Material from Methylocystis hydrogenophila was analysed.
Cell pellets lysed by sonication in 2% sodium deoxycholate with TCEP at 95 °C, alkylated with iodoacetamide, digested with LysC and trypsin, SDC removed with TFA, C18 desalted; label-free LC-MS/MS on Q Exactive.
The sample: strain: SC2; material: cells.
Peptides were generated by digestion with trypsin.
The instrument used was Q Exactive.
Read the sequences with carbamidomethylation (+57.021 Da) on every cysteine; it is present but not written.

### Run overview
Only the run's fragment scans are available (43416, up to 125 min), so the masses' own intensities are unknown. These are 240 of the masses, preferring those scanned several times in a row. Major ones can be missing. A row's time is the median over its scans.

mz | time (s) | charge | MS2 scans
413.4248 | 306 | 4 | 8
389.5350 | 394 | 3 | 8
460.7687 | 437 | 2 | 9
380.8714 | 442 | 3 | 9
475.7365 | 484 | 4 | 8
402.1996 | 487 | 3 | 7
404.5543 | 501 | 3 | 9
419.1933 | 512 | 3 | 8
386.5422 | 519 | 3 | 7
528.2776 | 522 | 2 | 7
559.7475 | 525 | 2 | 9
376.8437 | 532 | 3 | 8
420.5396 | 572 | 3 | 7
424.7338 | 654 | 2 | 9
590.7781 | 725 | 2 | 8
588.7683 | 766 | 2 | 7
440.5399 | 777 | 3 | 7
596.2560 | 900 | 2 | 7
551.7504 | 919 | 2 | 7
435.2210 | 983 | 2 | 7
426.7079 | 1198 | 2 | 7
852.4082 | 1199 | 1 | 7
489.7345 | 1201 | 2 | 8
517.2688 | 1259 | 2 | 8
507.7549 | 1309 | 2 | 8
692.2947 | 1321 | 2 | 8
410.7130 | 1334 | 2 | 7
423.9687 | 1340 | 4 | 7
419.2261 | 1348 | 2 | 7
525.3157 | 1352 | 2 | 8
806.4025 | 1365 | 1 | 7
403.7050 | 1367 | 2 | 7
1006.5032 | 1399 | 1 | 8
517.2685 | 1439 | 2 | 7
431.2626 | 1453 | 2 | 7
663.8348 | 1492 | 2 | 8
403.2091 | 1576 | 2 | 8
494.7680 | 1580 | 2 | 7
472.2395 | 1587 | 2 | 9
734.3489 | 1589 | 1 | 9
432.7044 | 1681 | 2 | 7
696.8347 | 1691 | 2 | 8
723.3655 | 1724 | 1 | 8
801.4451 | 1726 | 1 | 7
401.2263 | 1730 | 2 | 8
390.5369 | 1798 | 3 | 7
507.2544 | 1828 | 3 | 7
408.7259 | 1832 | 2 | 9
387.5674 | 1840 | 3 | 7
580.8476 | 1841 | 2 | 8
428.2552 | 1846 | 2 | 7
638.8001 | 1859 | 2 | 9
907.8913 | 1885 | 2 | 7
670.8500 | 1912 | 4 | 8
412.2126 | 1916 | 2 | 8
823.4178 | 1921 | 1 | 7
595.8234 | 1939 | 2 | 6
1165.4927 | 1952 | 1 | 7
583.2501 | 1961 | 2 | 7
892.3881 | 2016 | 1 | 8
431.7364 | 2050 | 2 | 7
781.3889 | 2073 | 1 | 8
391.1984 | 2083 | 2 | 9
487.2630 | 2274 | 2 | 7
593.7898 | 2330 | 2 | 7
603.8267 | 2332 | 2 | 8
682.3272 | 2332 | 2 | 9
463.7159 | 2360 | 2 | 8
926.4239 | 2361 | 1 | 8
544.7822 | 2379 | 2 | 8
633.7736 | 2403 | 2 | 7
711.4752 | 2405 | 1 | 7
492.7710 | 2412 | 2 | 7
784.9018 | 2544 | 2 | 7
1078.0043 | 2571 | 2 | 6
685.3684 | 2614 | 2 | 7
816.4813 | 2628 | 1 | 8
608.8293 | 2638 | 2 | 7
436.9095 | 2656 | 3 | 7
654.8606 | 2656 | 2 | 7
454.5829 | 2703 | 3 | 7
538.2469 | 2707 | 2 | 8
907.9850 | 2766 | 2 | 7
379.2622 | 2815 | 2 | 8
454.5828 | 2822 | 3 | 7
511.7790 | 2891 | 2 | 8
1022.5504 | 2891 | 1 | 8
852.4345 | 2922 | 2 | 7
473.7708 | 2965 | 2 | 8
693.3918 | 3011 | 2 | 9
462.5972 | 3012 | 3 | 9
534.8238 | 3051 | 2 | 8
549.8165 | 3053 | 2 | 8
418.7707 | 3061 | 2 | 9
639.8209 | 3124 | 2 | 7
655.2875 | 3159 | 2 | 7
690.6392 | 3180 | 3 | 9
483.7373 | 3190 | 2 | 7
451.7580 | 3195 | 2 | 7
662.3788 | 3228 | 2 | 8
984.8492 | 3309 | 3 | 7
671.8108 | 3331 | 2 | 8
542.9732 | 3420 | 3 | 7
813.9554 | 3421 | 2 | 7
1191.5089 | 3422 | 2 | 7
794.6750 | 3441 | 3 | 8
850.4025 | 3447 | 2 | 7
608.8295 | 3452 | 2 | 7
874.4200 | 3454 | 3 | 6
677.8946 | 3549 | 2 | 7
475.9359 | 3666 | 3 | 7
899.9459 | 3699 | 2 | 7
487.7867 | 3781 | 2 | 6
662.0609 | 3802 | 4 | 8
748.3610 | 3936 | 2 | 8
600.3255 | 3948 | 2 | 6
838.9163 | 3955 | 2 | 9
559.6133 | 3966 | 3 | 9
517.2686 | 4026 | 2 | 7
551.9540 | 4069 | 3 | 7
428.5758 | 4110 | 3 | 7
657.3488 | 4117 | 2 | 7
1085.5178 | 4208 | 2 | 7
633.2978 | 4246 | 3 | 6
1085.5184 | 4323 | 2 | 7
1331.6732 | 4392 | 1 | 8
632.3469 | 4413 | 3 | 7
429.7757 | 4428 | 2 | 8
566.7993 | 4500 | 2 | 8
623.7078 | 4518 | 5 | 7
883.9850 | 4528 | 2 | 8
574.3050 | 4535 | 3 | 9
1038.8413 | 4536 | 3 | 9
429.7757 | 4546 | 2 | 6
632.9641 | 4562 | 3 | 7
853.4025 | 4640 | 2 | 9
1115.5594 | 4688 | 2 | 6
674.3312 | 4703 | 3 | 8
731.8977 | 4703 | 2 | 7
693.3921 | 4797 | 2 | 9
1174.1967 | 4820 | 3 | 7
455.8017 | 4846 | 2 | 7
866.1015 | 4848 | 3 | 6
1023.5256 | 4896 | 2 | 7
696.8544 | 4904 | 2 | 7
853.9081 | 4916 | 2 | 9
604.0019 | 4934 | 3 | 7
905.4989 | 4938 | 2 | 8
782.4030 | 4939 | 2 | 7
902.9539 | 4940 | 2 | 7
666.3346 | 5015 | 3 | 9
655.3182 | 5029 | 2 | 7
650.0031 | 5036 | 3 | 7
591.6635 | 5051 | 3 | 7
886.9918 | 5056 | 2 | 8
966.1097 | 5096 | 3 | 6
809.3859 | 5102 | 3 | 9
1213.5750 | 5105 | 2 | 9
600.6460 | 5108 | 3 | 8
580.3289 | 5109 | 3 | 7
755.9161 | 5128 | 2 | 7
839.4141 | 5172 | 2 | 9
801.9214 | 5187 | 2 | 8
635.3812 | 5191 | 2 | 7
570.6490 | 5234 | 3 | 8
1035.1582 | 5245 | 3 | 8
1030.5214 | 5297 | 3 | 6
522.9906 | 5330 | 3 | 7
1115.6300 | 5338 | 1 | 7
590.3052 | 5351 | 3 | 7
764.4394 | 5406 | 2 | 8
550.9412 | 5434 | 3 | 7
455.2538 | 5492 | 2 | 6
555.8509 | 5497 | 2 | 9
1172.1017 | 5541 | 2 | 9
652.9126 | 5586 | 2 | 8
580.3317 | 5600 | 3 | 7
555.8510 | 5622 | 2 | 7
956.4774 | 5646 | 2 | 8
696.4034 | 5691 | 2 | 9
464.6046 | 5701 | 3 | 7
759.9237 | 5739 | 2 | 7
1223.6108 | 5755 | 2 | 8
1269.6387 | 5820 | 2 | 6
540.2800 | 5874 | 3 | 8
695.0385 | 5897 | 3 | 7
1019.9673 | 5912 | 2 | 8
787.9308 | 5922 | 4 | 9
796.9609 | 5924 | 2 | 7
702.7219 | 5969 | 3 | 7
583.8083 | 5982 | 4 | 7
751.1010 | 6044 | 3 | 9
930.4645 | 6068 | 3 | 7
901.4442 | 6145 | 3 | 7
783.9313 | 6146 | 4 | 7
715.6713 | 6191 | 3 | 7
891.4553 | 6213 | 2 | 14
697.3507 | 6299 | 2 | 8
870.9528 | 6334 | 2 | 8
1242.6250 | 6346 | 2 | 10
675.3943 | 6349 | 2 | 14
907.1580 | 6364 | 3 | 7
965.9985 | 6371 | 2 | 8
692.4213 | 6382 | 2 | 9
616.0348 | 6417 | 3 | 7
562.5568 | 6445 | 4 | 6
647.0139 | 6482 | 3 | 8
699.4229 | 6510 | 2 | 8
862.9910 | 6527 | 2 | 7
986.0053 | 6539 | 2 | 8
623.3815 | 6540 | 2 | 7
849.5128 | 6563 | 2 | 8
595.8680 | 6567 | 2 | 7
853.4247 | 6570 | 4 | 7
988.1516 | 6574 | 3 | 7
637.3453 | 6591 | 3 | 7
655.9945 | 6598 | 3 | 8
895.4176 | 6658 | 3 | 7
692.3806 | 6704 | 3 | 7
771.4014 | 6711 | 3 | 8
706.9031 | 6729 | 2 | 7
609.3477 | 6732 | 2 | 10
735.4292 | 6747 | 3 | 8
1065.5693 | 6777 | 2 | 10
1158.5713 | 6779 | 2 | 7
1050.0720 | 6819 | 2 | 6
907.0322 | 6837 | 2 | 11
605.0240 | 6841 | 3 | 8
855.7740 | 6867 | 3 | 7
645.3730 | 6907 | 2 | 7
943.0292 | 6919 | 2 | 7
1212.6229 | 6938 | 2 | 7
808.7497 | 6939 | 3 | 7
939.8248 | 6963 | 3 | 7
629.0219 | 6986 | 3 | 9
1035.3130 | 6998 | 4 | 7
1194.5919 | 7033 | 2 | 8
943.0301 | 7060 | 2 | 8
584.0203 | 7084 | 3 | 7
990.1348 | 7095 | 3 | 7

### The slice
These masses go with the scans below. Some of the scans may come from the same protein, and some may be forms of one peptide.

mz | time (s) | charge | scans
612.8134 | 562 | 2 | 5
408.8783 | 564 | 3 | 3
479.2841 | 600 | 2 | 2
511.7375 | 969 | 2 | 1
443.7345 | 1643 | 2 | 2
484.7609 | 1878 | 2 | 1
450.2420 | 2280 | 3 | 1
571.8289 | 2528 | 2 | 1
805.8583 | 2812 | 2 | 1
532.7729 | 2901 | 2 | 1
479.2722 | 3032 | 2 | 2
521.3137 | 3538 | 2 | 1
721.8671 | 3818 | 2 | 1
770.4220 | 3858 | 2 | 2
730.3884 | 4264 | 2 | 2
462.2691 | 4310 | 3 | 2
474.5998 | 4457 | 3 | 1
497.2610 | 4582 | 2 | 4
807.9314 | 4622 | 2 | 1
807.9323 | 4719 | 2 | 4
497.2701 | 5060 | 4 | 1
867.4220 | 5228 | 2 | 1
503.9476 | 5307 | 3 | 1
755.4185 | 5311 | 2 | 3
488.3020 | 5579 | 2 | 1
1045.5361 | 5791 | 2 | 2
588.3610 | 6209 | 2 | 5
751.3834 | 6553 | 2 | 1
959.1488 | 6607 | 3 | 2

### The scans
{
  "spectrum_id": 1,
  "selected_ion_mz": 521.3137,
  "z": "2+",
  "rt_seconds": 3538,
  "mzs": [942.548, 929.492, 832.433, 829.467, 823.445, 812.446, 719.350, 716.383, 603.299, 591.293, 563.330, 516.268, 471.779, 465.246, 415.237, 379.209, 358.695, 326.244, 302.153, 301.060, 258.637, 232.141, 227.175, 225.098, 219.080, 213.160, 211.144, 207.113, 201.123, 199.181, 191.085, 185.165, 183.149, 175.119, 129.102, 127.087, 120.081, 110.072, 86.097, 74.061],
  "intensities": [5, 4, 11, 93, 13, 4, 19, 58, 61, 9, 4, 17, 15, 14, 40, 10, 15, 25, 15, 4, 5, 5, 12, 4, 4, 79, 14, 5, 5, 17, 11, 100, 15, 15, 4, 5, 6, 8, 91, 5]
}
Candidate: no peptide assigned

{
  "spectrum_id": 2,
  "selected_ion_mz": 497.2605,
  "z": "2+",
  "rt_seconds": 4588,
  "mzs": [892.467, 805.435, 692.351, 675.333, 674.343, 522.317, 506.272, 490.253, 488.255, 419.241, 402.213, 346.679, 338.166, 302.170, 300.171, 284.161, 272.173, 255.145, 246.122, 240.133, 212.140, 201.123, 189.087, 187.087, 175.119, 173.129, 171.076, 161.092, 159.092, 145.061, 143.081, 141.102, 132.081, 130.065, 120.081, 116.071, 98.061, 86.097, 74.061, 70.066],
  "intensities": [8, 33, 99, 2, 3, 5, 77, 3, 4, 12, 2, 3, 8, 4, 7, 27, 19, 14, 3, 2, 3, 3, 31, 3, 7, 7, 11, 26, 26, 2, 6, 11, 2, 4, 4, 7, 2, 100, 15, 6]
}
Candidate: TSLWSFPR [secure]
Protein: Linear amide C-N hydrolase (F7D13_02870, A0ABX6EG14, Methylocystis rosea)
Assigned peaks:
70.066	imm(P)
74.061	a1
86.097	imm(L/I)
120.081	imm(F)
159.092	imm(W)
161.092	a2
171.076	b2-H2O
173.129	int. SL-CO
175.119	y1
189.087	b2
201.123	int. SL
255.145	y2-NH3
272.173	y2
284.161	b3-H2O
300.171	int. LW
302.170	b3
338.166	y5-NH3 2+
346.679	y5 2+
402.213	y3-NH3
419.241	y3
488.255	b4
506.272	y4
674.343	y5-H2O
692.351	y5
805.435	y6
892.467	y7

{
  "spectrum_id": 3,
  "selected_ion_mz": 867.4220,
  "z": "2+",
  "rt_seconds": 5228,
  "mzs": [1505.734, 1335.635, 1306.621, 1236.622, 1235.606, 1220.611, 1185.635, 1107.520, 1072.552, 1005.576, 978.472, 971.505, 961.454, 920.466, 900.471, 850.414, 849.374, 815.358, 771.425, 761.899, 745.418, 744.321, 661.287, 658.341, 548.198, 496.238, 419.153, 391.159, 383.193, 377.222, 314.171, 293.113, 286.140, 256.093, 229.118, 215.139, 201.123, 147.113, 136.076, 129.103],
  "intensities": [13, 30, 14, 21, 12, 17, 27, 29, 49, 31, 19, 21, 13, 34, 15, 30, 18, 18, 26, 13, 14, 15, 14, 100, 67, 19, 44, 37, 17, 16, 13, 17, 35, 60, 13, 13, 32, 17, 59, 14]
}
Candidate: EVGLDLEQGADMVMVK [secure]
Protein: Delta-aminolevulinic acid dehydratase (hemB, A0ABX6ELS1, Methylocystis rosea)
Assigned peaks:
129.103	y1-H2O
147.113	y1
201.123	a2
229.118	b2
286.140	b3
377.222	y3
496.238	b5-H2O
850.414	y8
961.454	y9-NH3
978.472	y9
1107.520	y10
1220.611	y11
1335.635	y12
1505.734	y14

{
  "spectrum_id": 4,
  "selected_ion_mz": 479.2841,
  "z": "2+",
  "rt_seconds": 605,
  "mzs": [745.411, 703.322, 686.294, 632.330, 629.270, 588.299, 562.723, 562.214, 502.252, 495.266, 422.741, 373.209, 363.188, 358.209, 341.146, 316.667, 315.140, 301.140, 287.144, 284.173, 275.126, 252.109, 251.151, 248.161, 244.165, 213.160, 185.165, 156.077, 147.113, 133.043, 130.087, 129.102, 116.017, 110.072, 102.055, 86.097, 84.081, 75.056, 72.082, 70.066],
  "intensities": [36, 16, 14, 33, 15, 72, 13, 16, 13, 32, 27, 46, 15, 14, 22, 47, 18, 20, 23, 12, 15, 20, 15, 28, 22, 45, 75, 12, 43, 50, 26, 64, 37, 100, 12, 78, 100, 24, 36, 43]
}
Candidate: LVIHHNPK [secure]
Protein: Linear amide C-N hydrolase (F7D13_02870, A0ABX6EG14, Methylocystis rosea)
Assigned peaks:
70.066	imm(P)
72.082	imm(V)
84.081	imm(K-NH3)
86.097	imm(L/I)
110.072	imm(H)
129.102	y1-H2O
130.087	y1-NH3
147.113	y1
185.165	a2
213.160	b2
244.165	y2
251.151	int. IH
252.109	int. HN
275.126	int. HH
316.667	y5 2+
358.209	y3
373.209	y6 2+
422.741	y7 2+
495.266	y4
502.252	int. IHHN
632.330	y5
745.411	y6

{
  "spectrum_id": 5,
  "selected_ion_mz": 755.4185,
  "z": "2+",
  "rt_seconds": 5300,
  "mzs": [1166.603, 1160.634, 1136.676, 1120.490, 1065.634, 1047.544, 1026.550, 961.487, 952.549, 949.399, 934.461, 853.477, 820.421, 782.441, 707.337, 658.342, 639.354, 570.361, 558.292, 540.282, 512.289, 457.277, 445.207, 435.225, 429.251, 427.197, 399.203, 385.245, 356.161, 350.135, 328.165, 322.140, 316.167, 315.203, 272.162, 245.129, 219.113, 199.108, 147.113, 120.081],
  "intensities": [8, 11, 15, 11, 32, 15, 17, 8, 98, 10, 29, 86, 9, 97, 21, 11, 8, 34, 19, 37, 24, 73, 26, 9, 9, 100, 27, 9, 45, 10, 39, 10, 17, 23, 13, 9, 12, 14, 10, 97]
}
Candidate: EPFAIVAPDLPGGVK [secure]
Protein: Linear amide C-N hydrolase (F7D13_02870, A0ABX6EG14, Methylocystis rosea)
Assigned peaks:
120.081	imm(F)
147.113	y1
199.108	a2
219.113	int. FA
245.129	int. PF
316.167	int. PFA
356.161	b3-H2O
427.197	b4-H2O
429.251	int. PFAI
445.207	b4
457.277	y5
540.282	b5-H2O
558.292	b5
570.361	y6
639.354	b6-H2O
782.441	y8
853.477	y9
952.549	y10
1065.634	y11
1136.676	y12

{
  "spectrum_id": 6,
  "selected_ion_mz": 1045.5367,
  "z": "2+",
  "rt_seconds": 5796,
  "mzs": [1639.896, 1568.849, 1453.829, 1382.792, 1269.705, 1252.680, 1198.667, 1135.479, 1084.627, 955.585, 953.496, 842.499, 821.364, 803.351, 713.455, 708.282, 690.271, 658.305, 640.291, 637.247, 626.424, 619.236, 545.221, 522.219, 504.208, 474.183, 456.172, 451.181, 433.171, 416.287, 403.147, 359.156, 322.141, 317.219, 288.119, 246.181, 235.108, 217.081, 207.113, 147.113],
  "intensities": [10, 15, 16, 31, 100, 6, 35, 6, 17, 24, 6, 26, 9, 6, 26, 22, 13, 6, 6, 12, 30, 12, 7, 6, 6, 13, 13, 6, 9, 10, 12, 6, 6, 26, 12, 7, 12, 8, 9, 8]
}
Candidate: none found

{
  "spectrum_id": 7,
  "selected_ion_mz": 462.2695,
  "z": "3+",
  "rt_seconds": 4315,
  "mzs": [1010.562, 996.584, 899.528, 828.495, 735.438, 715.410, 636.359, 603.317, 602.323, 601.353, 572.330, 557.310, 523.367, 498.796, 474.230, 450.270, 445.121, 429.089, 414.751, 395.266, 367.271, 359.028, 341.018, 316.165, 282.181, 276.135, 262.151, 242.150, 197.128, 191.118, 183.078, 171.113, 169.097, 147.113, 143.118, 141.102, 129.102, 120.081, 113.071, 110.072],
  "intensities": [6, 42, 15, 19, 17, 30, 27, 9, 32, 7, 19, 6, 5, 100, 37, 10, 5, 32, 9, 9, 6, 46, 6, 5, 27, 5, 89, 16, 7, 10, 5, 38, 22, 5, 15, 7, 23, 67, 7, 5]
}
Candidate: LGAFPALLKPDSR [secure]
Protein: CTP synthase (pyrG, A0A3G8M7P9, Methylocystis rosea)
Assigned peaks:
120.081	imm(F)
141.102	int. PA-CO
143.118	a2
169.097	int. PA
171.113	b2
242.150	b3
262.151	y2
276.135	int. GAF
282.181	int. PAL
316.165	int. AFP
395.266	int. PALL
414.751	y7 2+
450.270	y8 2+
474.230	y4
498.796	y9 2+
557.310	b6
572.330	y10 2+
602.323	y5
636.359	y12 2+
715.410	y6
828.495	y7
899.528	y8
996.584	y9

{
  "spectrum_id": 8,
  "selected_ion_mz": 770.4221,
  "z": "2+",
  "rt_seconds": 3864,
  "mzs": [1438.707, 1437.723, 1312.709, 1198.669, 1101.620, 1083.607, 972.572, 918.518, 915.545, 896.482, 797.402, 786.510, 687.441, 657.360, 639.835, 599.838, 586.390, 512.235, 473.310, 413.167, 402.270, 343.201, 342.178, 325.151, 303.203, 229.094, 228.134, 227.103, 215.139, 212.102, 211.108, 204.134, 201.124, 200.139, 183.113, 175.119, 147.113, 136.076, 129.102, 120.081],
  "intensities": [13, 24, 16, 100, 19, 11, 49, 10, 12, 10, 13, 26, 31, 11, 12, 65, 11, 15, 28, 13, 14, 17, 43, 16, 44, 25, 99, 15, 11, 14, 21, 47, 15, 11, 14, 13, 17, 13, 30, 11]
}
Candidate: INNPEGEVTIAVVGK [secure]
Protein: CTP synthase (pyrG, A0A3G8M7P9, Methylocystis rosea)
Assigned peaks:
129.102	y1-H2O
147.113	y1
183.113	int. VT-H2O
200.139	a2
201.124	int. VT
204.134	y2
211.108	b2-NH3
212.102	int. NP
215.139	int. TI
227.103	int. PE
228.134	b2
229.094	int. NN
303.203	y3
325.151	b3-NH3
342.178	b3
402.270	y4
413.167	int. PEGE
473.310	y5
512.235	int. PEGEV
586.390	y6
599.838	y12 2+
687.441	y7
786.510	y8
915.545	y9
972.572	y10
1083.607	y11-H2O
1101.620	y11
1198.669	y12
1312.709	y13

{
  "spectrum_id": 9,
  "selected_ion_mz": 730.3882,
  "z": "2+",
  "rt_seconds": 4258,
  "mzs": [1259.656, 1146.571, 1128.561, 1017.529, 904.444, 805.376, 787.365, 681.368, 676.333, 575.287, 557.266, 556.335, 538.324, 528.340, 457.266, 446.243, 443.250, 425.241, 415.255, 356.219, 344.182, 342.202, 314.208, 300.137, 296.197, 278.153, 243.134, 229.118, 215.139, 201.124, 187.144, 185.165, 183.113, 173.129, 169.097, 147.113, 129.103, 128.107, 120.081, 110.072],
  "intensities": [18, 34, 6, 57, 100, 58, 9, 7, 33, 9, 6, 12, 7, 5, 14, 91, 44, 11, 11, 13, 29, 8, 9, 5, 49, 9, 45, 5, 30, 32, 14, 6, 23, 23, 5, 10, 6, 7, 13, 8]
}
Candidate: VTLEIVETEPAMK [secure]
Protein: a variant or close relative of Elongation factor P (efp, A0ABX6EFW0, Methylocystis rosea)
Assigned peaks:
129.103	y1-H2O
147.113	y1
169.097	int. PA
173.129	a2
183.113	b2-H2O
187.144	int. TL-CO
201.124	b2
215.139	int. TL
229.118	int. VE
243.134	int. LE
278.153	y2
296.197	b3-H2O
300.137	int. PAM
314.208	b3
342.202	int. EIV
344.182	int. TLE
356.219	int. LEI
415.255	a4
425.241	b4-H2O
443.250	b4
446.243	y4
457.266	int. TLEI
528.340	a5
538.324	b5-H2O
556.335	b5
575.287	y5
676.333	y6
787.365	y7-H2O
805.376	y7
904.444	y8
1017.529	y9
1128.561	y10-H2O
1146.571	y10
1259.656	y11

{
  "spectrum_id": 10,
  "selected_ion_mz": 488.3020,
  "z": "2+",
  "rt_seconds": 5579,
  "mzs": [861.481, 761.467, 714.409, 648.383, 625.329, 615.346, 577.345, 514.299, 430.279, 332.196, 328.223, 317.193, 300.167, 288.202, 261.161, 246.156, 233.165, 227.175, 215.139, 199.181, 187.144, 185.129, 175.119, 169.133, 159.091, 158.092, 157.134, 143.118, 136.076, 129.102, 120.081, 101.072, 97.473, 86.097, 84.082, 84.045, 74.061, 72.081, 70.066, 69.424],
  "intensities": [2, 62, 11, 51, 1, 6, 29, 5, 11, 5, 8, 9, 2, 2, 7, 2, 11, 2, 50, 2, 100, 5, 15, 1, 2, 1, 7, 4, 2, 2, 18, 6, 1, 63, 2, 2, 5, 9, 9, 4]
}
Candidate: TLLAFLAAR [secure]
Protein: Ribosomal RNA large subunit methyltransferase J (rlmJ, A0ABX6EPT9, Methylocystis rosea)
Assigned peaks:
74.061	a1
86.097	imm(L/I)
120.081	imm(F)
157.134	int. LA-CO
158.092	y1-NH3
175.119	y1
185.129	int. LA
187.144	a2
199.181	int. LL-CO
215.139	b2
227.175	int. LL
233.165	int. FL-CO
246.156	y2
261.161	int. FL
300.167	y3-NH3
317.193	y3
328.223	b3
332.196	int. LAF
430.279	y4
577.345	y5
648.383	y6
761.467	y7

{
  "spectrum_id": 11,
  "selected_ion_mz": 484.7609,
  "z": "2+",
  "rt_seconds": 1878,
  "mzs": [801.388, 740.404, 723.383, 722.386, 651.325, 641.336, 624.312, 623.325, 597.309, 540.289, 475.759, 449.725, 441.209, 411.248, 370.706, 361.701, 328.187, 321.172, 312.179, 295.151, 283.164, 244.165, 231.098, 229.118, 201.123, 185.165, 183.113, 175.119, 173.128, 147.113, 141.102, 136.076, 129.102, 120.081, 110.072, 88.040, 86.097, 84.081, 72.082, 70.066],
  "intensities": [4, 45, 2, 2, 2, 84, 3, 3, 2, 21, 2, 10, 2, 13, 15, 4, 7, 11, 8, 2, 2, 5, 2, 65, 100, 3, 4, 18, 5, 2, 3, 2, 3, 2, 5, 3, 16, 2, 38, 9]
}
Candidate: DLVTEVHR [secure]
Protein: Response regulator (EHO51_08425, A0A3G8M437, Methylocystis rosea)
Assigned peaks:
72.082	imm(V)
86.097	imm(L/I)
88.040	a1
110.072	imm(H)
175.119	y1
201.123	a2
229.118	b2
231.098	int. TE
295.151	y2-NH3
312.179	y2
321.172	y5 2+
328.187	b3
361.701	y6-H2O 2+
370.706	y6 2+
411.248	y3
475.759	precursor-H2O 2+
540.289	y4
623.325	y5-H2O
624.312	y5-NH3
641.336	y5
723.383	y6-NH3
740.404	y6

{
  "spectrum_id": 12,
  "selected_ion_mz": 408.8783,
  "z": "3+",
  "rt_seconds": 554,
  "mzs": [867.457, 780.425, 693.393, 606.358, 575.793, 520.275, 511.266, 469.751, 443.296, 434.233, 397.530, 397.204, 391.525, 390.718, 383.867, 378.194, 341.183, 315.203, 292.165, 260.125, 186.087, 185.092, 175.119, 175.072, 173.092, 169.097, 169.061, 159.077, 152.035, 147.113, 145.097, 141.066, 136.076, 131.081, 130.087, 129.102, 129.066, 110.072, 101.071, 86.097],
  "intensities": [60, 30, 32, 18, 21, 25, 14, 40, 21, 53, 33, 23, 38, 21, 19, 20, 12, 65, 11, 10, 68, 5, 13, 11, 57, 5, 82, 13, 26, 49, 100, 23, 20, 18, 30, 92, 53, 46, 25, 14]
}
Candidate: GQTASSSYKPAK [secure]
Protein: Elongation factor P (efp, A0ABX6EFW0, Methylocystis rosea)
Assigned peaks:
101.071	imm(Q)
129.102	y1-H2O
130.087	y1-NH3
131.081	int. AS-CO
136.076	imm(Y)
141.066	int. AS-H2O
145.097	int. TA-CO
147.113	y1
159.077	int. AS
169.061	b2-NH3
169.097	int. PA
173.092	int. TA
175.072	int. SS
186.087	b2
260.125	int. TAS
292.165	int. YK
315.203	y3
390.718	y7 2+
434.233	y8 2+
443.296	y4
469.751	y9 2+
511.266	y10-H2O 2+
520.275	y10 2+
575.793	y11-NH3 2+
606.358	y5
693.393	y6
780.425	y7
867.457	y8

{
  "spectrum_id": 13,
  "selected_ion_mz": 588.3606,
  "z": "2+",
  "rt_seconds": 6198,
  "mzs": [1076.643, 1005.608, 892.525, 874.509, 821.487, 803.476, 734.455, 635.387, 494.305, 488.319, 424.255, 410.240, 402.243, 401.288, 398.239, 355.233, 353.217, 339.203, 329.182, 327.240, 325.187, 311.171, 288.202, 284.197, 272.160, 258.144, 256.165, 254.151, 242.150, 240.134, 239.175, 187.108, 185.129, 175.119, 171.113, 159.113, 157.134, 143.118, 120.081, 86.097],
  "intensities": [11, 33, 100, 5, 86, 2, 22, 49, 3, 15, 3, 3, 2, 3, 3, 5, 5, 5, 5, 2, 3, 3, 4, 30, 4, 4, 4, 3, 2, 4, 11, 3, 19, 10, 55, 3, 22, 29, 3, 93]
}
Candidate: VAIASVFSIIR [secure]
Protein: Linear amide C-N hydrolase (F7D13_02870, A0ABX6EG14, Methylocystis rosea)
Assigned peaks:
86.097	imm(L/I)
120.081	imm(F)
143.118	a2
157.134	int. AI-CO
159.113	int. SV-CO
171.113	b2
175.119	y1
185.129	int. AI
187.108	int. SV
240.134	int. ASV-H2O
254.151	int. IAS-H2O
256.165	int. AIA
258.144	int. ASV
272.160	int. IAS
284.197	b3
288.202	y2
327.240	a4
355.233	b4
401.288	y3
402.243	y7-H2O 2+
424.255	b5-H2O
488.319	y4
494.305	y9-H2O 2+
635.387	y5
734.455	y6
803.476	y7-H2O
821.487	y7
874.509	y8-H2O
892.525	y8
1005.608	y9
1076.643	y10

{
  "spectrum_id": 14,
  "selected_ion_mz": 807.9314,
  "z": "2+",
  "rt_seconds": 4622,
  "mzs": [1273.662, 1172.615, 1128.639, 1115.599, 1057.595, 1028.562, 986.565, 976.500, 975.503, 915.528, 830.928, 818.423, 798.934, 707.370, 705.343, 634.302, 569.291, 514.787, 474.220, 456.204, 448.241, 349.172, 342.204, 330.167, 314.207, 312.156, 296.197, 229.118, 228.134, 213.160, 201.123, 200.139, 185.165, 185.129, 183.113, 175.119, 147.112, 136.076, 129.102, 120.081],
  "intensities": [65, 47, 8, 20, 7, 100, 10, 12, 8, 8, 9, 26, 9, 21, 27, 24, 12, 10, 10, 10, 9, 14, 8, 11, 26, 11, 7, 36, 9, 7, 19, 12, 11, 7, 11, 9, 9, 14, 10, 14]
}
Candidate: LDLTGSPILAGEVSDK [secure]
Protein: Linear amide C-N hydrolase (F7D13_02870, A0ABX6EG14, Methylocystis rosea)
Assigned peaks:
129.102	y1-H2O
147.112	y1
185.129	int. LA
201.123	a2
229.118	b2
312.156	int. DLT-H2O
314.207	a3
330.167	int. DLT
342.204	b3
349.172	y3
448.241	y4
514.787	y10 2+
569.291	b6-H2O
634.302	y6
705.343	y7
798.934	precursor-H2O 2+
818.423	y8
1028.562	y10
1115.599	y11
1172.615	y12
1273.662	y13

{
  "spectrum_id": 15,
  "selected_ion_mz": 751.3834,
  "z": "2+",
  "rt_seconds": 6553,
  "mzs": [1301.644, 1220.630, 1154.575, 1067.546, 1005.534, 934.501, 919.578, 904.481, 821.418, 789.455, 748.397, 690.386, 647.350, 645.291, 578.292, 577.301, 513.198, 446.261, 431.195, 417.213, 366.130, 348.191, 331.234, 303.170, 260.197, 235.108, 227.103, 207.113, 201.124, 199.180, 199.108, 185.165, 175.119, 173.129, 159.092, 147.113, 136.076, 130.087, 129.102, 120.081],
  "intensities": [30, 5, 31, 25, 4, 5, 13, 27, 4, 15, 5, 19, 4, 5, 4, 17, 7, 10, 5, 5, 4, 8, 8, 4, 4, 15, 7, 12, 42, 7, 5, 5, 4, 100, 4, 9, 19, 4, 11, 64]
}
Candidate: SIFSYDVIMDAIK [secure]
Protein: 4-(hydroxymethyl)-2-furancarboxaldehyde-phosphate synthase (F7D13_12615, A0ABX6EK12, Methylocystis rosea)
Assigned peaks:
120.081	imm(F)
129.102	y1-H2O
130.087	y1-NH3
136.076	imm(Y)
147.113	y1
173.129	a2
201.124	b2
207.113	int. FS-CO
235.108	int. FS
260.197	y2
331.234	y3
348.191	b3
366.130	int. SYD
417.213	b4-H2O
431.195	int. IMDA
446.261	y4
513.198	int. FSYD
577.301	y5
690.386	y6
789.455	y7
904.481	y8
1067.546	y9
1154.575	y10
1301.644	y11

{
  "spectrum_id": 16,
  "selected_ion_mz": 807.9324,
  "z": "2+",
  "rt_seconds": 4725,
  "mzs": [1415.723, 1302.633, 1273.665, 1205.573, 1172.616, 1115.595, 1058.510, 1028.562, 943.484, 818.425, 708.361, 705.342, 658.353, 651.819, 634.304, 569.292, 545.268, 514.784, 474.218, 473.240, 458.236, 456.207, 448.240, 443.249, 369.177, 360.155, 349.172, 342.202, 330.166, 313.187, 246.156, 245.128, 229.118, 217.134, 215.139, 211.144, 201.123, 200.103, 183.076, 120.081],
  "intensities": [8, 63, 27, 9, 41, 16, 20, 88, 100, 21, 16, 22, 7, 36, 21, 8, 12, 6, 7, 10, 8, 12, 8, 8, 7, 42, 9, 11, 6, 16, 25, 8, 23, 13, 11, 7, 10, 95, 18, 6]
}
The same precursor as scan 14, but 2 min later. Recurring here: that scan's y6, y7, y8, y10, y10 2+, y11, y12 and y13.
Candidate: LDLTGSPILAGEVSDK [secure]
Protein: Linear amide C-N hydrolase (F7D13_02870, A0ABX6EG14, Methylocystis rosea)
Assigned peaks:
201.123	a2
229.118	b2
330.166	int. DLT
342.202	b3
349.172	y3
443.249	b4
448.240	y4
514.784	y10 2+
569.292	b6-H2O
634.304	y6
705.342	y7
818.425	y8
1028.562	y10
1115.595	y11
1172.616	y12
1273.665	y13

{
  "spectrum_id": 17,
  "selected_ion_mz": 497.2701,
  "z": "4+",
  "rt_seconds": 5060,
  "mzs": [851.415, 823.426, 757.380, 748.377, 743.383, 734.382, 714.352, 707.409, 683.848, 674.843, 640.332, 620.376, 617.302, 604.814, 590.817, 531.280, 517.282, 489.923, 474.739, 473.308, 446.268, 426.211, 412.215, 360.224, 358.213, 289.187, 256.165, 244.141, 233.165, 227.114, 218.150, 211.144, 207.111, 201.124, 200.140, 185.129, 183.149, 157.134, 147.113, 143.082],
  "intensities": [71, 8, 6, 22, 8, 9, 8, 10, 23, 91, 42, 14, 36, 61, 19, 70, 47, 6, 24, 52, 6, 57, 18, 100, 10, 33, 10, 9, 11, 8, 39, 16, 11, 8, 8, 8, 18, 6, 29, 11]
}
Candidate: SRPFEPHPLFASFIAAAK [secure]
Protein: CTP synthase (pyrG, A0A3G8M7P9, Methylocystis rosea)
Assigned peaks:
143.082	int. AA
147.113	y1
157.134	int. IA-CO
183.149	int. PL-CO
185.129	int. IA
200.140	y2-H2O
201.124	y2-NH3
211.144	int. PL
218.150	y2
227.114	b2-NH3
244.141	b2
256.165	int. IAA
289.187	y3
358.213	int. PLF
360.224	y4
426.211	b7 2+
473.308	y5
474.739	b8 2+
531.280	b9 2+
604.814	b10 2+
617.302	b5
620.376	y6
640.332	b11 2+
674.843	b12-H2O 2+
683.848	b12 2+
707.409	y7
714.352	b6
748.377	b13-H2O 2+
757.380	b13 2+
823.426	a7
851.415	b7

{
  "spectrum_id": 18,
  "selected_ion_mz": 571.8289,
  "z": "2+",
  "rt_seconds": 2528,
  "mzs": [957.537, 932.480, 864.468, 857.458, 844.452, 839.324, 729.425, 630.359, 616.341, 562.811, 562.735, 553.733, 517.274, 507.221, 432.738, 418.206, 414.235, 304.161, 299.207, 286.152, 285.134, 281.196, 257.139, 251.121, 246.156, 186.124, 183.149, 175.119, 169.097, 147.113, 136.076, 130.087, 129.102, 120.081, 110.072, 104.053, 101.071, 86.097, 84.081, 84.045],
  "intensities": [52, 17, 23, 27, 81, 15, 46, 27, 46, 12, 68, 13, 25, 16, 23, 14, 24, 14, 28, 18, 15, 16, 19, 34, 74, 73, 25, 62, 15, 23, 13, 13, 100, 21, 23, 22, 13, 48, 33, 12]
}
Candidate: GKIDIVVGDAR [secure]
Protein: DUF1254 domain-containing protein (EHO51_01380, A0A3G8M0M0, Methylocystis rosea)
Assigned peaks:
84.081	imm(K-NH3)
86.097	imm(L/I)
169.097	b2-NH3
175.119	y1
186.124	b2
246.156	y2
281.196	b3-H2O
299.207	b3
414.235	b4
418.206	y4
517.274	y5
616.341	y6
729.425	y7
844.452	y8
957.537	y9

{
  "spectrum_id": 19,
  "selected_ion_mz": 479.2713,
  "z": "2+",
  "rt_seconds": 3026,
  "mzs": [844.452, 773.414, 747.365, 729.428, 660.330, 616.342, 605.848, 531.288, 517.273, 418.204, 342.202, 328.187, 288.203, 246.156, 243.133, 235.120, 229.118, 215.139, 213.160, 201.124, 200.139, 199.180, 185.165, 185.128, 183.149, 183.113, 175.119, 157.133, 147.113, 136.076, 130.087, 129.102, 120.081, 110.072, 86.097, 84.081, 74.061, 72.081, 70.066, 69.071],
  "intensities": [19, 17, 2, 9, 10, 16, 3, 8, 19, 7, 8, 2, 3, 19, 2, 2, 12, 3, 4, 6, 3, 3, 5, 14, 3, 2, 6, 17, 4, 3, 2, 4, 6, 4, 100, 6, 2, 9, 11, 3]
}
Against scan 18, this peptide measures about 185.12 Da lighter. Recurring here: that scan's y1, y2, y4, y5, y6, y7 and y8. Shifted by that mass: scan 18's b4 to 229.118 (b2 here).
Candidate: IDIVVGDAR [secure]
Protein: DUF1254 domain-containing protein (EHO51_01380, A0A3G8M0M0, Methylocystis rosea)
Assigned peaks:
72.081	imm(V)
86.097	imm(L/I)
175.119	y1
185.165	int. IV-CO
201.124	a2
213.160	int. IV
229.118	b2
246.156	y2
328.187	int. DIV
342.202	b3
418.204	y4
517.273	y5
616.342	y6
729.428	y7
844.452	y8

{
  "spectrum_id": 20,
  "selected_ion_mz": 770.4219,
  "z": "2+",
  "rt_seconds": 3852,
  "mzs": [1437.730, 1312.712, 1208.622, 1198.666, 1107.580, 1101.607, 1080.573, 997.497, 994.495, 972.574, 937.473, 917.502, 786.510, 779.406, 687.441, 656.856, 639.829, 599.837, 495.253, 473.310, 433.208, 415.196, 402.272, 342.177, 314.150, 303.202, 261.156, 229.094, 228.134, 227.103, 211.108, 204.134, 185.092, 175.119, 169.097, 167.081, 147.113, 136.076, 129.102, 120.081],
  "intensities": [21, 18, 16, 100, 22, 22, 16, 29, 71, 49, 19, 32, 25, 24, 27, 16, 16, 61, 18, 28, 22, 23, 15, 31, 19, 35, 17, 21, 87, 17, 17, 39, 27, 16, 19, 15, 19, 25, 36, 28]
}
The same precursor as scan 8 and at about the same time. Shared peaks include scan 8's y5, y7, y8, y10, y11, y12, y12 2+ and y13.
Candidate: INNPEGEVTIAVVGK [secure]
Protein: CTP synthase (pyrG, A0A3G8M7P9, Methylocystis rosea)
Assigned peaks:
129.102	y1-H2O
147.113	y1
204.134	y2
211.108	b2-NH3
227.103	int. PE
228.134	b2
229.094	int. NN
303.202	y3
342.177	b3
402.272	y4
473.310	y5
599.837	y12 2+
656.856	y13 2+
687.441	y7
786.510	y8
972.574	y10
1101.607	y11
1198.666	y12
1312.712	y13

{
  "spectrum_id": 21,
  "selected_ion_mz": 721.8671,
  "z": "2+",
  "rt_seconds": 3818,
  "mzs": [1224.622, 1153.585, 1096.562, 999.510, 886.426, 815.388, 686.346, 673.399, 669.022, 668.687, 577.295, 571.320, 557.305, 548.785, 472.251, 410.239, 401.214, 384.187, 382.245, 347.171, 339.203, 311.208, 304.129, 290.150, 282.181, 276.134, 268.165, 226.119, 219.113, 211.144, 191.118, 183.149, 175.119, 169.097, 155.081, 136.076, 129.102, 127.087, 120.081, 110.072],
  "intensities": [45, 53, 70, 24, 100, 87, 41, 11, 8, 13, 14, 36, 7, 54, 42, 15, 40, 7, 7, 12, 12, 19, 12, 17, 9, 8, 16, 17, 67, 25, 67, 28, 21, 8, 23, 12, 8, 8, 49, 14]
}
Candidate: unassigned

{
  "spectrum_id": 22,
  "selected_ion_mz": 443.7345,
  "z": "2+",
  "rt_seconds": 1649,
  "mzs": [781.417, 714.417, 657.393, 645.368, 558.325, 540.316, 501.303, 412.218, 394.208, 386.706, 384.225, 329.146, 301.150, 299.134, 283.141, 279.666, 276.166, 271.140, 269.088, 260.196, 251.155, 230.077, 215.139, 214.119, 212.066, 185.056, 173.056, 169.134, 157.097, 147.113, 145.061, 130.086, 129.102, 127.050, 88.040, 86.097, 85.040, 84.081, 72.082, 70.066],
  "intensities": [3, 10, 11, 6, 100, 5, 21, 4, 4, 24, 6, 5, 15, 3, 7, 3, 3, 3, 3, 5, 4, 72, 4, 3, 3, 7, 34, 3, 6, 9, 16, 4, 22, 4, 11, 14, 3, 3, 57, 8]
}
Candidate: DGGVGPGSIK [secure]
Protein: Linear amide C-N hydrolase (F7D13_02870, A0ABX6EG14, Methylocystis rosea)
Assigned peaks:
70.066	imm(P)
72.082	imm(V)
84.081	imm(K-NH3)
86.097	imm(L/I)
88.040	a1
129.102	y1-H2O
130.086	y1-NH3
145.061	a2
147.113	y1
157.097	int. GV
173.056	b2
212.066	b3-H2O
214.119	int. GGV
230.077	b3
251.155	y5 2+
260.196	y2
271.140	int. GGVG
279.666	y6 2+
299.134	int. GPGS
301.150	a4
329.146	b4
501.303	y5
540.316	y6-H2O
558.325	y6
657.393	y7
714.417	y8

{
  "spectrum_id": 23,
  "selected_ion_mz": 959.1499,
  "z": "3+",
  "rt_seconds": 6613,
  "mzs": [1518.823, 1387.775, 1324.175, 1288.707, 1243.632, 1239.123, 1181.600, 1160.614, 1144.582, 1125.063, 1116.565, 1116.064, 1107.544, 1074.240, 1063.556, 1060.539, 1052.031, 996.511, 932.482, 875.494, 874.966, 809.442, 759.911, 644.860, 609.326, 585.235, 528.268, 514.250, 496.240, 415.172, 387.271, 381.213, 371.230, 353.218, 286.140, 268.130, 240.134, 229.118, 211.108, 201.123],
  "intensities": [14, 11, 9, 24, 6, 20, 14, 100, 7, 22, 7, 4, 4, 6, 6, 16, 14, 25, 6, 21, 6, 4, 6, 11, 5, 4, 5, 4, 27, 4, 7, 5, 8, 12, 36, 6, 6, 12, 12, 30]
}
Relative to scan 3, this peptide measures about 1141.60 Da heavier. Shared peaks include that scan's b2 and b3. Moved by the same mass: scan 3's y1 to 1288.707 (y11 here), y3 to 1518.823 (y13 here).
Candidate: EVGLDLEQGADMVMVKPGMPYLDIVR [secure]
Protein: Delta-aminolevulinic acid dehydratase (hemB, A0ABX6ELS1, Methylocystis rosea)
Assigned peaks:
201.123	a2
211.108	b2-H2O
229.118	b2
268.130	b3-H2O
286.140	b3
381.213	b4-H2O
387.271	y3
496.240	b5-H2O
514.250	b5
609.326	b6-H2O
644.860	y11 2+
759.911	y13 2+
809.442	y14 2+
874.966	y15 2+
875.494	y7
932.482	y16 2+
996.511	y18 2+
1052.031	y19-NH3 2+
1060.539	y19 2+
1063.556	y9
1116.064	y20-H2O 2+
1116.565	y20-H2O 2+ 13C
1125.063	y20 2+
1160.614	y10
1181.600	y21 2+
1239.123	y22 2+
1288.707	y11
1324.175	y24 2+
1387.775	y12
1518.823	y13

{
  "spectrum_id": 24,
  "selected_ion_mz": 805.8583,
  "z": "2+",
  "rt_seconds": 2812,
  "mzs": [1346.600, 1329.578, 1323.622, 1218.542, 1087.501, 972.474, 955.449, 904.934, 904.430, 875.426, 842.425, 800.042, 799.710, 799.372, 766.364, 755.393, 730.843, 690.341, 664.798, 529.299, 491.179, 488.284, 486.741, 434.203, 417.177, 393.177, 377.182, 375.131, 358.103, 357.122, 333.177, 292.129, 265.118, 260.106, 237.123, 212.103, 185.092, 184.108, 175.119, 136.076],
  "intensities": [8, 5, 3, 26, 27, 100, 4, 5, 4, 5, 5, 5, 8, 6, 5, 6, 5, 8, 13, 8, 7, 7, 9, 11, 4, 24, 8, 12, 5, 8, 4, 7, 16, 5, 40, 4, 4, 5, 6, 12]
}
Candidate: TYQMDPANSDEALR [secure]
Protein: Delta-aminolevulinic acid dehydratase (hemB, A0ABX6ELS1, Methylocystis rosea)
Assigned peaks:
136.076	imm(Y)
175.119	y1
237.123	a2
260.106	int. QM
265.118	b2
292.129	int. YQ
375.131	int. QMD
393.177	b3
486.741	y9 2+
488.284	y4
664.798	y12-H2O 2+
690.341	y6
875.426	y8
955.449	y9-NH3
972.474	y9
1087.501	y10
1218.542	y11
1329.578	y12-NH3
1346.600	y12

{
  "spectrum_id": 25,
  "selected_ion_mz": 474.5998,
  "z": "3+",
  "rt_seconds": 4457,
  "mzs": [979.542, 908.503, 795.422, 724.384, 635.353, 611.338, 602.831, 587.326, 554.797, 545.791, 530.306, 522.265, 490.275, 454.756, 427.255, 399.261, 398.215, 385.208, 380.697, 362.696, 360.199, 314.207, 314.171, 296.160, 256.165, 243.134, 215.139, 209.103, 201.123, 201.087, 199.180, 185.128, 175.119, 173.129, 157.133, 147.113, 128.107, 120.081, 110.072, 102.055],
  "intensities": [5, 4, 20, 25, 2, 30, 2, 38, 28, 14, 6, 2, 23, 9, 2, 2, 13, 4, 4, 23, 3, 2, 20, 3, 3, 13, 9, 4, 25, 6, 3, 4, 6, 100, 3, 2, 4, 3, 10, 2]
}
Candidate: SLIEALAHGGLANR [secure]
Protein: CTP synthase (pyrG, A0A3G8M7P9, Methylocystis rosea)
Assigned peaks:
102.055	imm(E)
110.072	imm(H)
157.133	int. AL-CO
173.129	a2
175.119	y1
185.128	int. AL
201.087	int. EA
201.123	b2
209.103	int. AH
215.139	int. IE-CO
243.134	int. IE
256.165	int. ALA
296.160	int. IEA-H2O
314.171	int. IEA
314.207	b3
360.199	y3
362.696	y7 2+
385.208	int. EALA
398.215	y8 2+
427.255	int. LIEA
454.756	y9 2+
490.275	y10 2+
530.306	y5
545.791	y11-H2O 2+
554.797	y11 2+
587.326	y6
602.831	y12-NH3 2+
611.338	y12 2+
724.384	y7
795.422	y8
908.503	y9
979.542	y10

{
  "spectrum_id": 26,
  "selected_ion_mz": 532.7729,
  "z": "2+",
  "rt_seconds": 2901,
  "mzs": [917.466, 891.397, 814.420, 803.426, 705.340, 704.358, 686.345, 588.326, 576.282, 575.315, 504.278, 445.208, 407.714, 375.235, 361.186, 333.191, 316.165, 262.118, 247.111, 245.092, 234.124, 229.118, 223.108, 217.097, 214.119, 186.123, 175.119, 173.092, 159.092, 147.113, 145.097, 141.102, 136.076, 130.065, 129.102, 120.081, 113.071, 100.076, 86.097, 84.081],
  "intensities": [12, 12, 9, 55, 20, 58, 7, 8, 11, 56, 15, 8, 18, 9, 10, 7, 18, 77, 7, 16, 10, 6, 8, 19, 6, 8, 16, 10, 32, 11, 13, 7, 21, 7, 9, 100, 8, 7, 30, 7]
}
Candidate: FNVEAEVTR [secure]
Protein: 4-(hydroxymethyl)-2-furancarboxaldehyde-phosphate synthase (F7D13_12615, A0ABX6EK12, Methylocystis rosea)
Assigned peaks:
120.081	imm(F)
175.119	y1
186.123	int. NV-CO
214.119	int. NV
229.118	int. VE
234.124	a2
245.092	b2-NH3
262.118	b2
333.191	a3
361.186	b3
375.235	y3
504.278	y4
575.315	y5
686.345	y6-H2O
704.358	y6
803.426	y7
917.466	y8

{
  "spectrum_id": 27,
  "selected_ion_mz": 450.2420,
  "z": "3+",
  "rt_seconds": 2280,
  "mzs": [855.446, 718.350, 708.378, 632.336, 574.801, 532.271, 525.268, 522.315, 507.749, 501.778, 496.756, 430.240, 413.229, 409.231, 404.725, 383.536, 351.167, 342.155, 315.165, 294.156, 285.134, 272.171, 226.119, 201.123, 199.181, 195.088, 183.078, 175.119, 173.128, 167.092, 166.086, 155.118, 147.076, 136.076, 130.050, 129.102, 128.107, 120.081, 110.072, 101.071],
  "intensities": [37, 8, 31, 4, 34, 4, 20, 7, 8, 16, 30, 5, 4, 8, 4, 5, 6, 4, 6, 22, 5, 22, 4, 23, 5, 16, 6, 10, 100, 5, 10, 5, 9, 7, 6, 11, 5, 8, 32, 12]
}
Candidate: VM[Oxidation]VPPHIQPGTR via the M+1 peak [outside chance]
Protein: Elongation factor P (efp, A0ABX6EFW0, Methylocystis rosea), if the peptide is right
Assigned peaks:
101.071	imm(Q)
110.072	imm(H)
175.119	y1
404.725	y7 2+
430.240	y4
501.778	y9 2+

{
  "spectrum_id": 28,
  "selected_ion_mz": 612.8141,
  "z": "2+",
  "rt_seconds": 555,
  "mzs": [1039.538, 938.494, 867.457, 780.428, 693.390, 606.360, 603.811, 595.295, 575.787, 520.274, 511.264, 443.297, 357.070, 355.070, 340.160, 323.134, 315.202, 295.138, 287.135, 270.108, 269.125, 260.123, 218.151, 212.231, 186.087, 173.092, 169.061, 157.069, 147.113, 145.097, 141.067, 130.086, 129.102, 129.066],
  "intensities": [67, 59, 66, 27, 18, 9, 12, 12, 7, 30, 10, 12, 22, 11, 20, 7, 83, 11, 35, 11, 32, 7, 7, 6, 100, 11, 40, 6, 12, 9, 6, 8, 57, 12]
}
Same neutral mass as scan 12, at another charge and at about the same time. Shared peaks include scan 12's y1, y3, y4, y5, y6, y7, y8 and y10 2+.
Candidate: GQTASSSYKPAK [secure]
Protein: Elongation factor P (efp, A0ABX6EFW0, Methylocystis rosea)
Assigned peaks:
129.102	y1-H2O
130.086	y1-NH3
145.097	int. TA-CO
147.113	y1
169.061	b2-NH3
173.092	int. TA
186.087	b2
218.151	y2
260.123	int. TAS
269.125	b3-H2O
270.108	b3-NH3
287.135	b3
315.202	y3
340.160	b4-H2O
443.297	y4
511.264	y10-H2O 2+
520.274	y10 2+
575.787	y11-NH3 2+
603.811	precursor-H2O 2+
606.360	y5
693.390	y6
780.428	y7
867.457	y8
938.494	y9
1039.538	y10

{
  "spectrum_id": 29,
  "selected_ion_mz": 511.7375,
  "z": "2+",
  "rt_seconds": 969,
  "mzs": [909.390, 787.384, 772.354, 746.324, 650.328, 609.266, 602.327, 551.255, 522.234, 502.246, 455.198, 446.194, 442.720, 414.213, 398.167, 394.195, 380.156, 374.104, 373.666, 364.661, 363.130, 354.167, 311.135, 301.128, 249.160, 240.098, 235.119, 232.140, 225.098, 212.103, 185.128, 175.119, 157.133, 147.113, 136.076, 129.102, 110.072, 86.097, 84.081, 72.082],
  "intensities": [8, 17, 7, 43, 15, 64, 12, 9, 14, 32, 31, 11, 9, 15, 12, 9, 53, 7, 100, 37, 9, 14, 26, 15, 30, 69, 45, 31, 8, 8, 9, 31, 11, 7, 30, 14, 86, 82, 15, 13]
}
Candidate: IYHSMTDR [secure]
Protein: DUF1254 domain-containing protein (EHO51_01380, A0A3G8M0M0, Methylocystis rosea)
Assigned peaks:
86.097	imm(L/I)
110.072	imm(H)
136.076	imm(Y)
175.119	y1
225.098	int. HS
249.160	a2
301.128	int. YH
364.661	y6-H2O 2+
373.666	y6 2+
414.213	b3
446.194	y7-H2O 2+
455.198	y7 2+
522.234	y4
609.266	y5
746.324	y6
909.390	y7

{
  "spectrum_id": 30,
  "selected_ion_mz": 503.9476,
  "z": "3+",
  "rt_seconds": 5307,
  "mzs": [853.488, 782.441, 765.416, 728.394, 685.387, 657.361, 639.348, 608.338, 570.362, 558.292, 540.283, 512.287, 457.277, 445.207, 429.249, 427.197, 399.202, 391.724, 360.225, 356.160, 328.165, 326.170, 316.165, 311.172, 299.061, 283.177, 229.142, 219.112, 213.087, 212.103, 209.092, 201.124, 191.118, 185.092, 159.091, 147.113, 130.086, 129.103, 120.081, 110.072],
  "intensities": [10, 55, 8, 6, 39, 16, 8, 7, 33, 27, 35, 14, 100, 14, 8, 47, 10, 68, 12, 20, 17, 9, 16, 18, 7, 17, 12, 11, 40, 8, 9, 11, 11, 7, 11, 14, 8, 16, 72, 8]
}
Same neutral mass as scan 5, at another charge and at about the same time. Shared peaks include that scan's b4, b5, y1, y5, y6 and y8.
Candidate: EPFAIVAPDLPGGVK [secure]
Protein: Linear amide C-N hydrolase (F7D13_02870, A0ABX6EG14, Methylocystis rosea)
Assigned peaks:
120.081	imm(F)
129.103	y1-H2O
130.086	y1-NH3
147.113	y1
185.092	int. PD-CO
191.118	int. FA-CO
209.092	b2-H2O
212.103	int. PGG
213.087	int. PD
219.112	int. FA
229.142	y5 2+
311.172	int. PGGV
316.165	int. PFA
326.170	int. PDL
356.160	b3-H2O
360.225	y4
391.724	y8 2+
427.197	b4-H2O
429.249	int. PFAI
445.207	b4
457.277	y5
540.283	b5-H2O
558.292	b5
570.362	y6
639.348	b6-H2O
657.361	b6
685.387	y7
728.394	b7
765.416	y8-NH3
782.441	y8

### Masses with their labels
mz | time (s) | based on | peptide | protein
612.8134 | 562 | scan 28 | GQTASSSYKPAK | efp
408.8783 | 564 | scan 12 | GQTASSSYKPAK | efp
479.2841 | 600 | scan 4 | LVIHHNPK | Linear amide C-N hydrolase (A0ABX6EG14)
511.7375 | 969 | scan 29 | IYHSMTDR | DUF1254 domain-containing protein (A0A3G8M0M0)
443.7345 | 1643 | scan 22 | DGGVGPGSIK | Linear amide C-N hydrolase (A0ABX6EG14)
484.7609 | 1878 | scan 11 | DLVTEVHR | Response regulator (A0A3G8M437)
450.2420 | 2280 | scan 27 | VM[Oxidation]VPPHIQPGTR via the M+1 peak (only a guess) | efp, if the peptide is right
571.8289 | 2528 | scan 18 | GKIDIVVGDAR | DUF1254 domain-containing protein (A0A3G8M0M0)
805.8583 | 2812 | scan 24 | TYQMDPANSDEALR | hemB
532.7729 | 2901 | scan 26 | FNVEAEVTR | 4-(hydroxymethyl)-2-furancarboxaldehyde-phosphate synthase (A0ABX6EK12)
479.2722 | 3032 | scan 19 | IDIVVGDAR | DUF1254 domain-containing protein (A0A3G8M0M0)
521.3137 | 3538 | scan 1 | unknown | -
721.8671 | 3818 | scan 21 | unknown | -
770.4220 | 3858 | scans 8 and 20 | INNPEGEVTIAVVGK | pyrG
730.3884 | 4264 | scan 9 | VTLEIVETEPAMK | a variant or close relative of efp
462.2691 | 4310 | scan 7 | LGAFPALLKPDSR | pyrG
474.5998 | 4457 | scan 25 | SLIEALAHGGLANR | pyrG
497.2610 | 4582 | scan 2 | TSLWSFPR | Linear amide C-N hydrolase (A0ABX6EG14)
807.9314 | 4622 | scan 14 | LDLTGSPILAGEVSDK | Linear amide C-N hydrolase (A0ABX6EG14)
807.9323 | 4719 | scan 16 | LDLTGSPILAGEVSDK | Linear amide C-N hydrolase (A0ABX6EG14)
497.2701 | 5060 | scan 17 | SRPFEPHPLFASFIAAAK | pyrG
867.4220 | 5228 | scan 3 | EVGLDLEQGADMVMVK | hemB
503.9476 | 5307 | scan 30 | EPFAIVAPDLPGGVK | Linear amide C-N hydrolase (A0ABX6EG14)
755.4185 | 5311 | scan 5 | EPFAIVAPDLPGGVK | Linear amide C-N hydrolase (A0ABX6EG14)
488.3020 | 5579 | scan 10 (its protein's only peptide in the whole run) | TLLAFLAAR | rlmJ (rests on one peptide)
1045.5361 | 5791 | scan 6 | unknown | -
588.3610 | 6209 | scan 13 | VAIASVFSIIR | Linear amide C-N hydrolase (A0ABX6EG14)
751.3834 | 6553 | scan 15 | SIFSYDVIMDAIK | 4-(hydroxymethyl)-2-furancarboxaldehyde-phosphate synthase (A0ABX6EK12)
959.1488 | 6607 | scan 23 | EVGLDLEQGADMVMVKPGMPYLDIVR | hemB

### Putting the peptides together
- Scans 2, 4, 5, 13, 14, 16, 22 and 30: 6 peptides of Linear amide C-N hydrolase (F7D13_02870, A0ABX6EG14, Methylocystis rosea). These scans cover residues 52-59, 64-73, 148-162, 186-193, 250-260 and 321-336 of its 348 residues.
- Scans 3, 23 and 24: 3 peptides of Delta-aminolevulinic acid dehydratase (hemB, A0ABX6ELS1, Methylocystis rosea). These scans cover residues 234-273 of its 341 residues.
- Scans 7, 8, 17, 20 and 25: 4 peptides of CTP synthase (pyrG, A0A3G8M7P9, Methylocystis rosea). These scans cover residues 283-297, 307-320, 440-452 and 519-536 of its 542 residues.
- Scans 9, 12 and 28: 2 peptides of Elongation factor P (efp, A0ABX6EFW0, Methylocystis rosea) or of its close relatives. Scan 27 may belong here too.
- Scans 15 and 26: 2 peptides of 4-(hydroxymethyl)-2-furancarboxaldehyde-phosphate synthase (F7D13_12615, A0ABX6EK12, Methylocystis rosea). These scans cover residues 280-288 and 297-309 of its 381 residues.
- Scans 18, 19 and 29: 3 peptides of DUF1254 domain-containing protein (EHO51_01380, A0A3G8M0M0, Methylocystis rosea). These scans cover residues 116-123 and 128-138 of its 200 residues.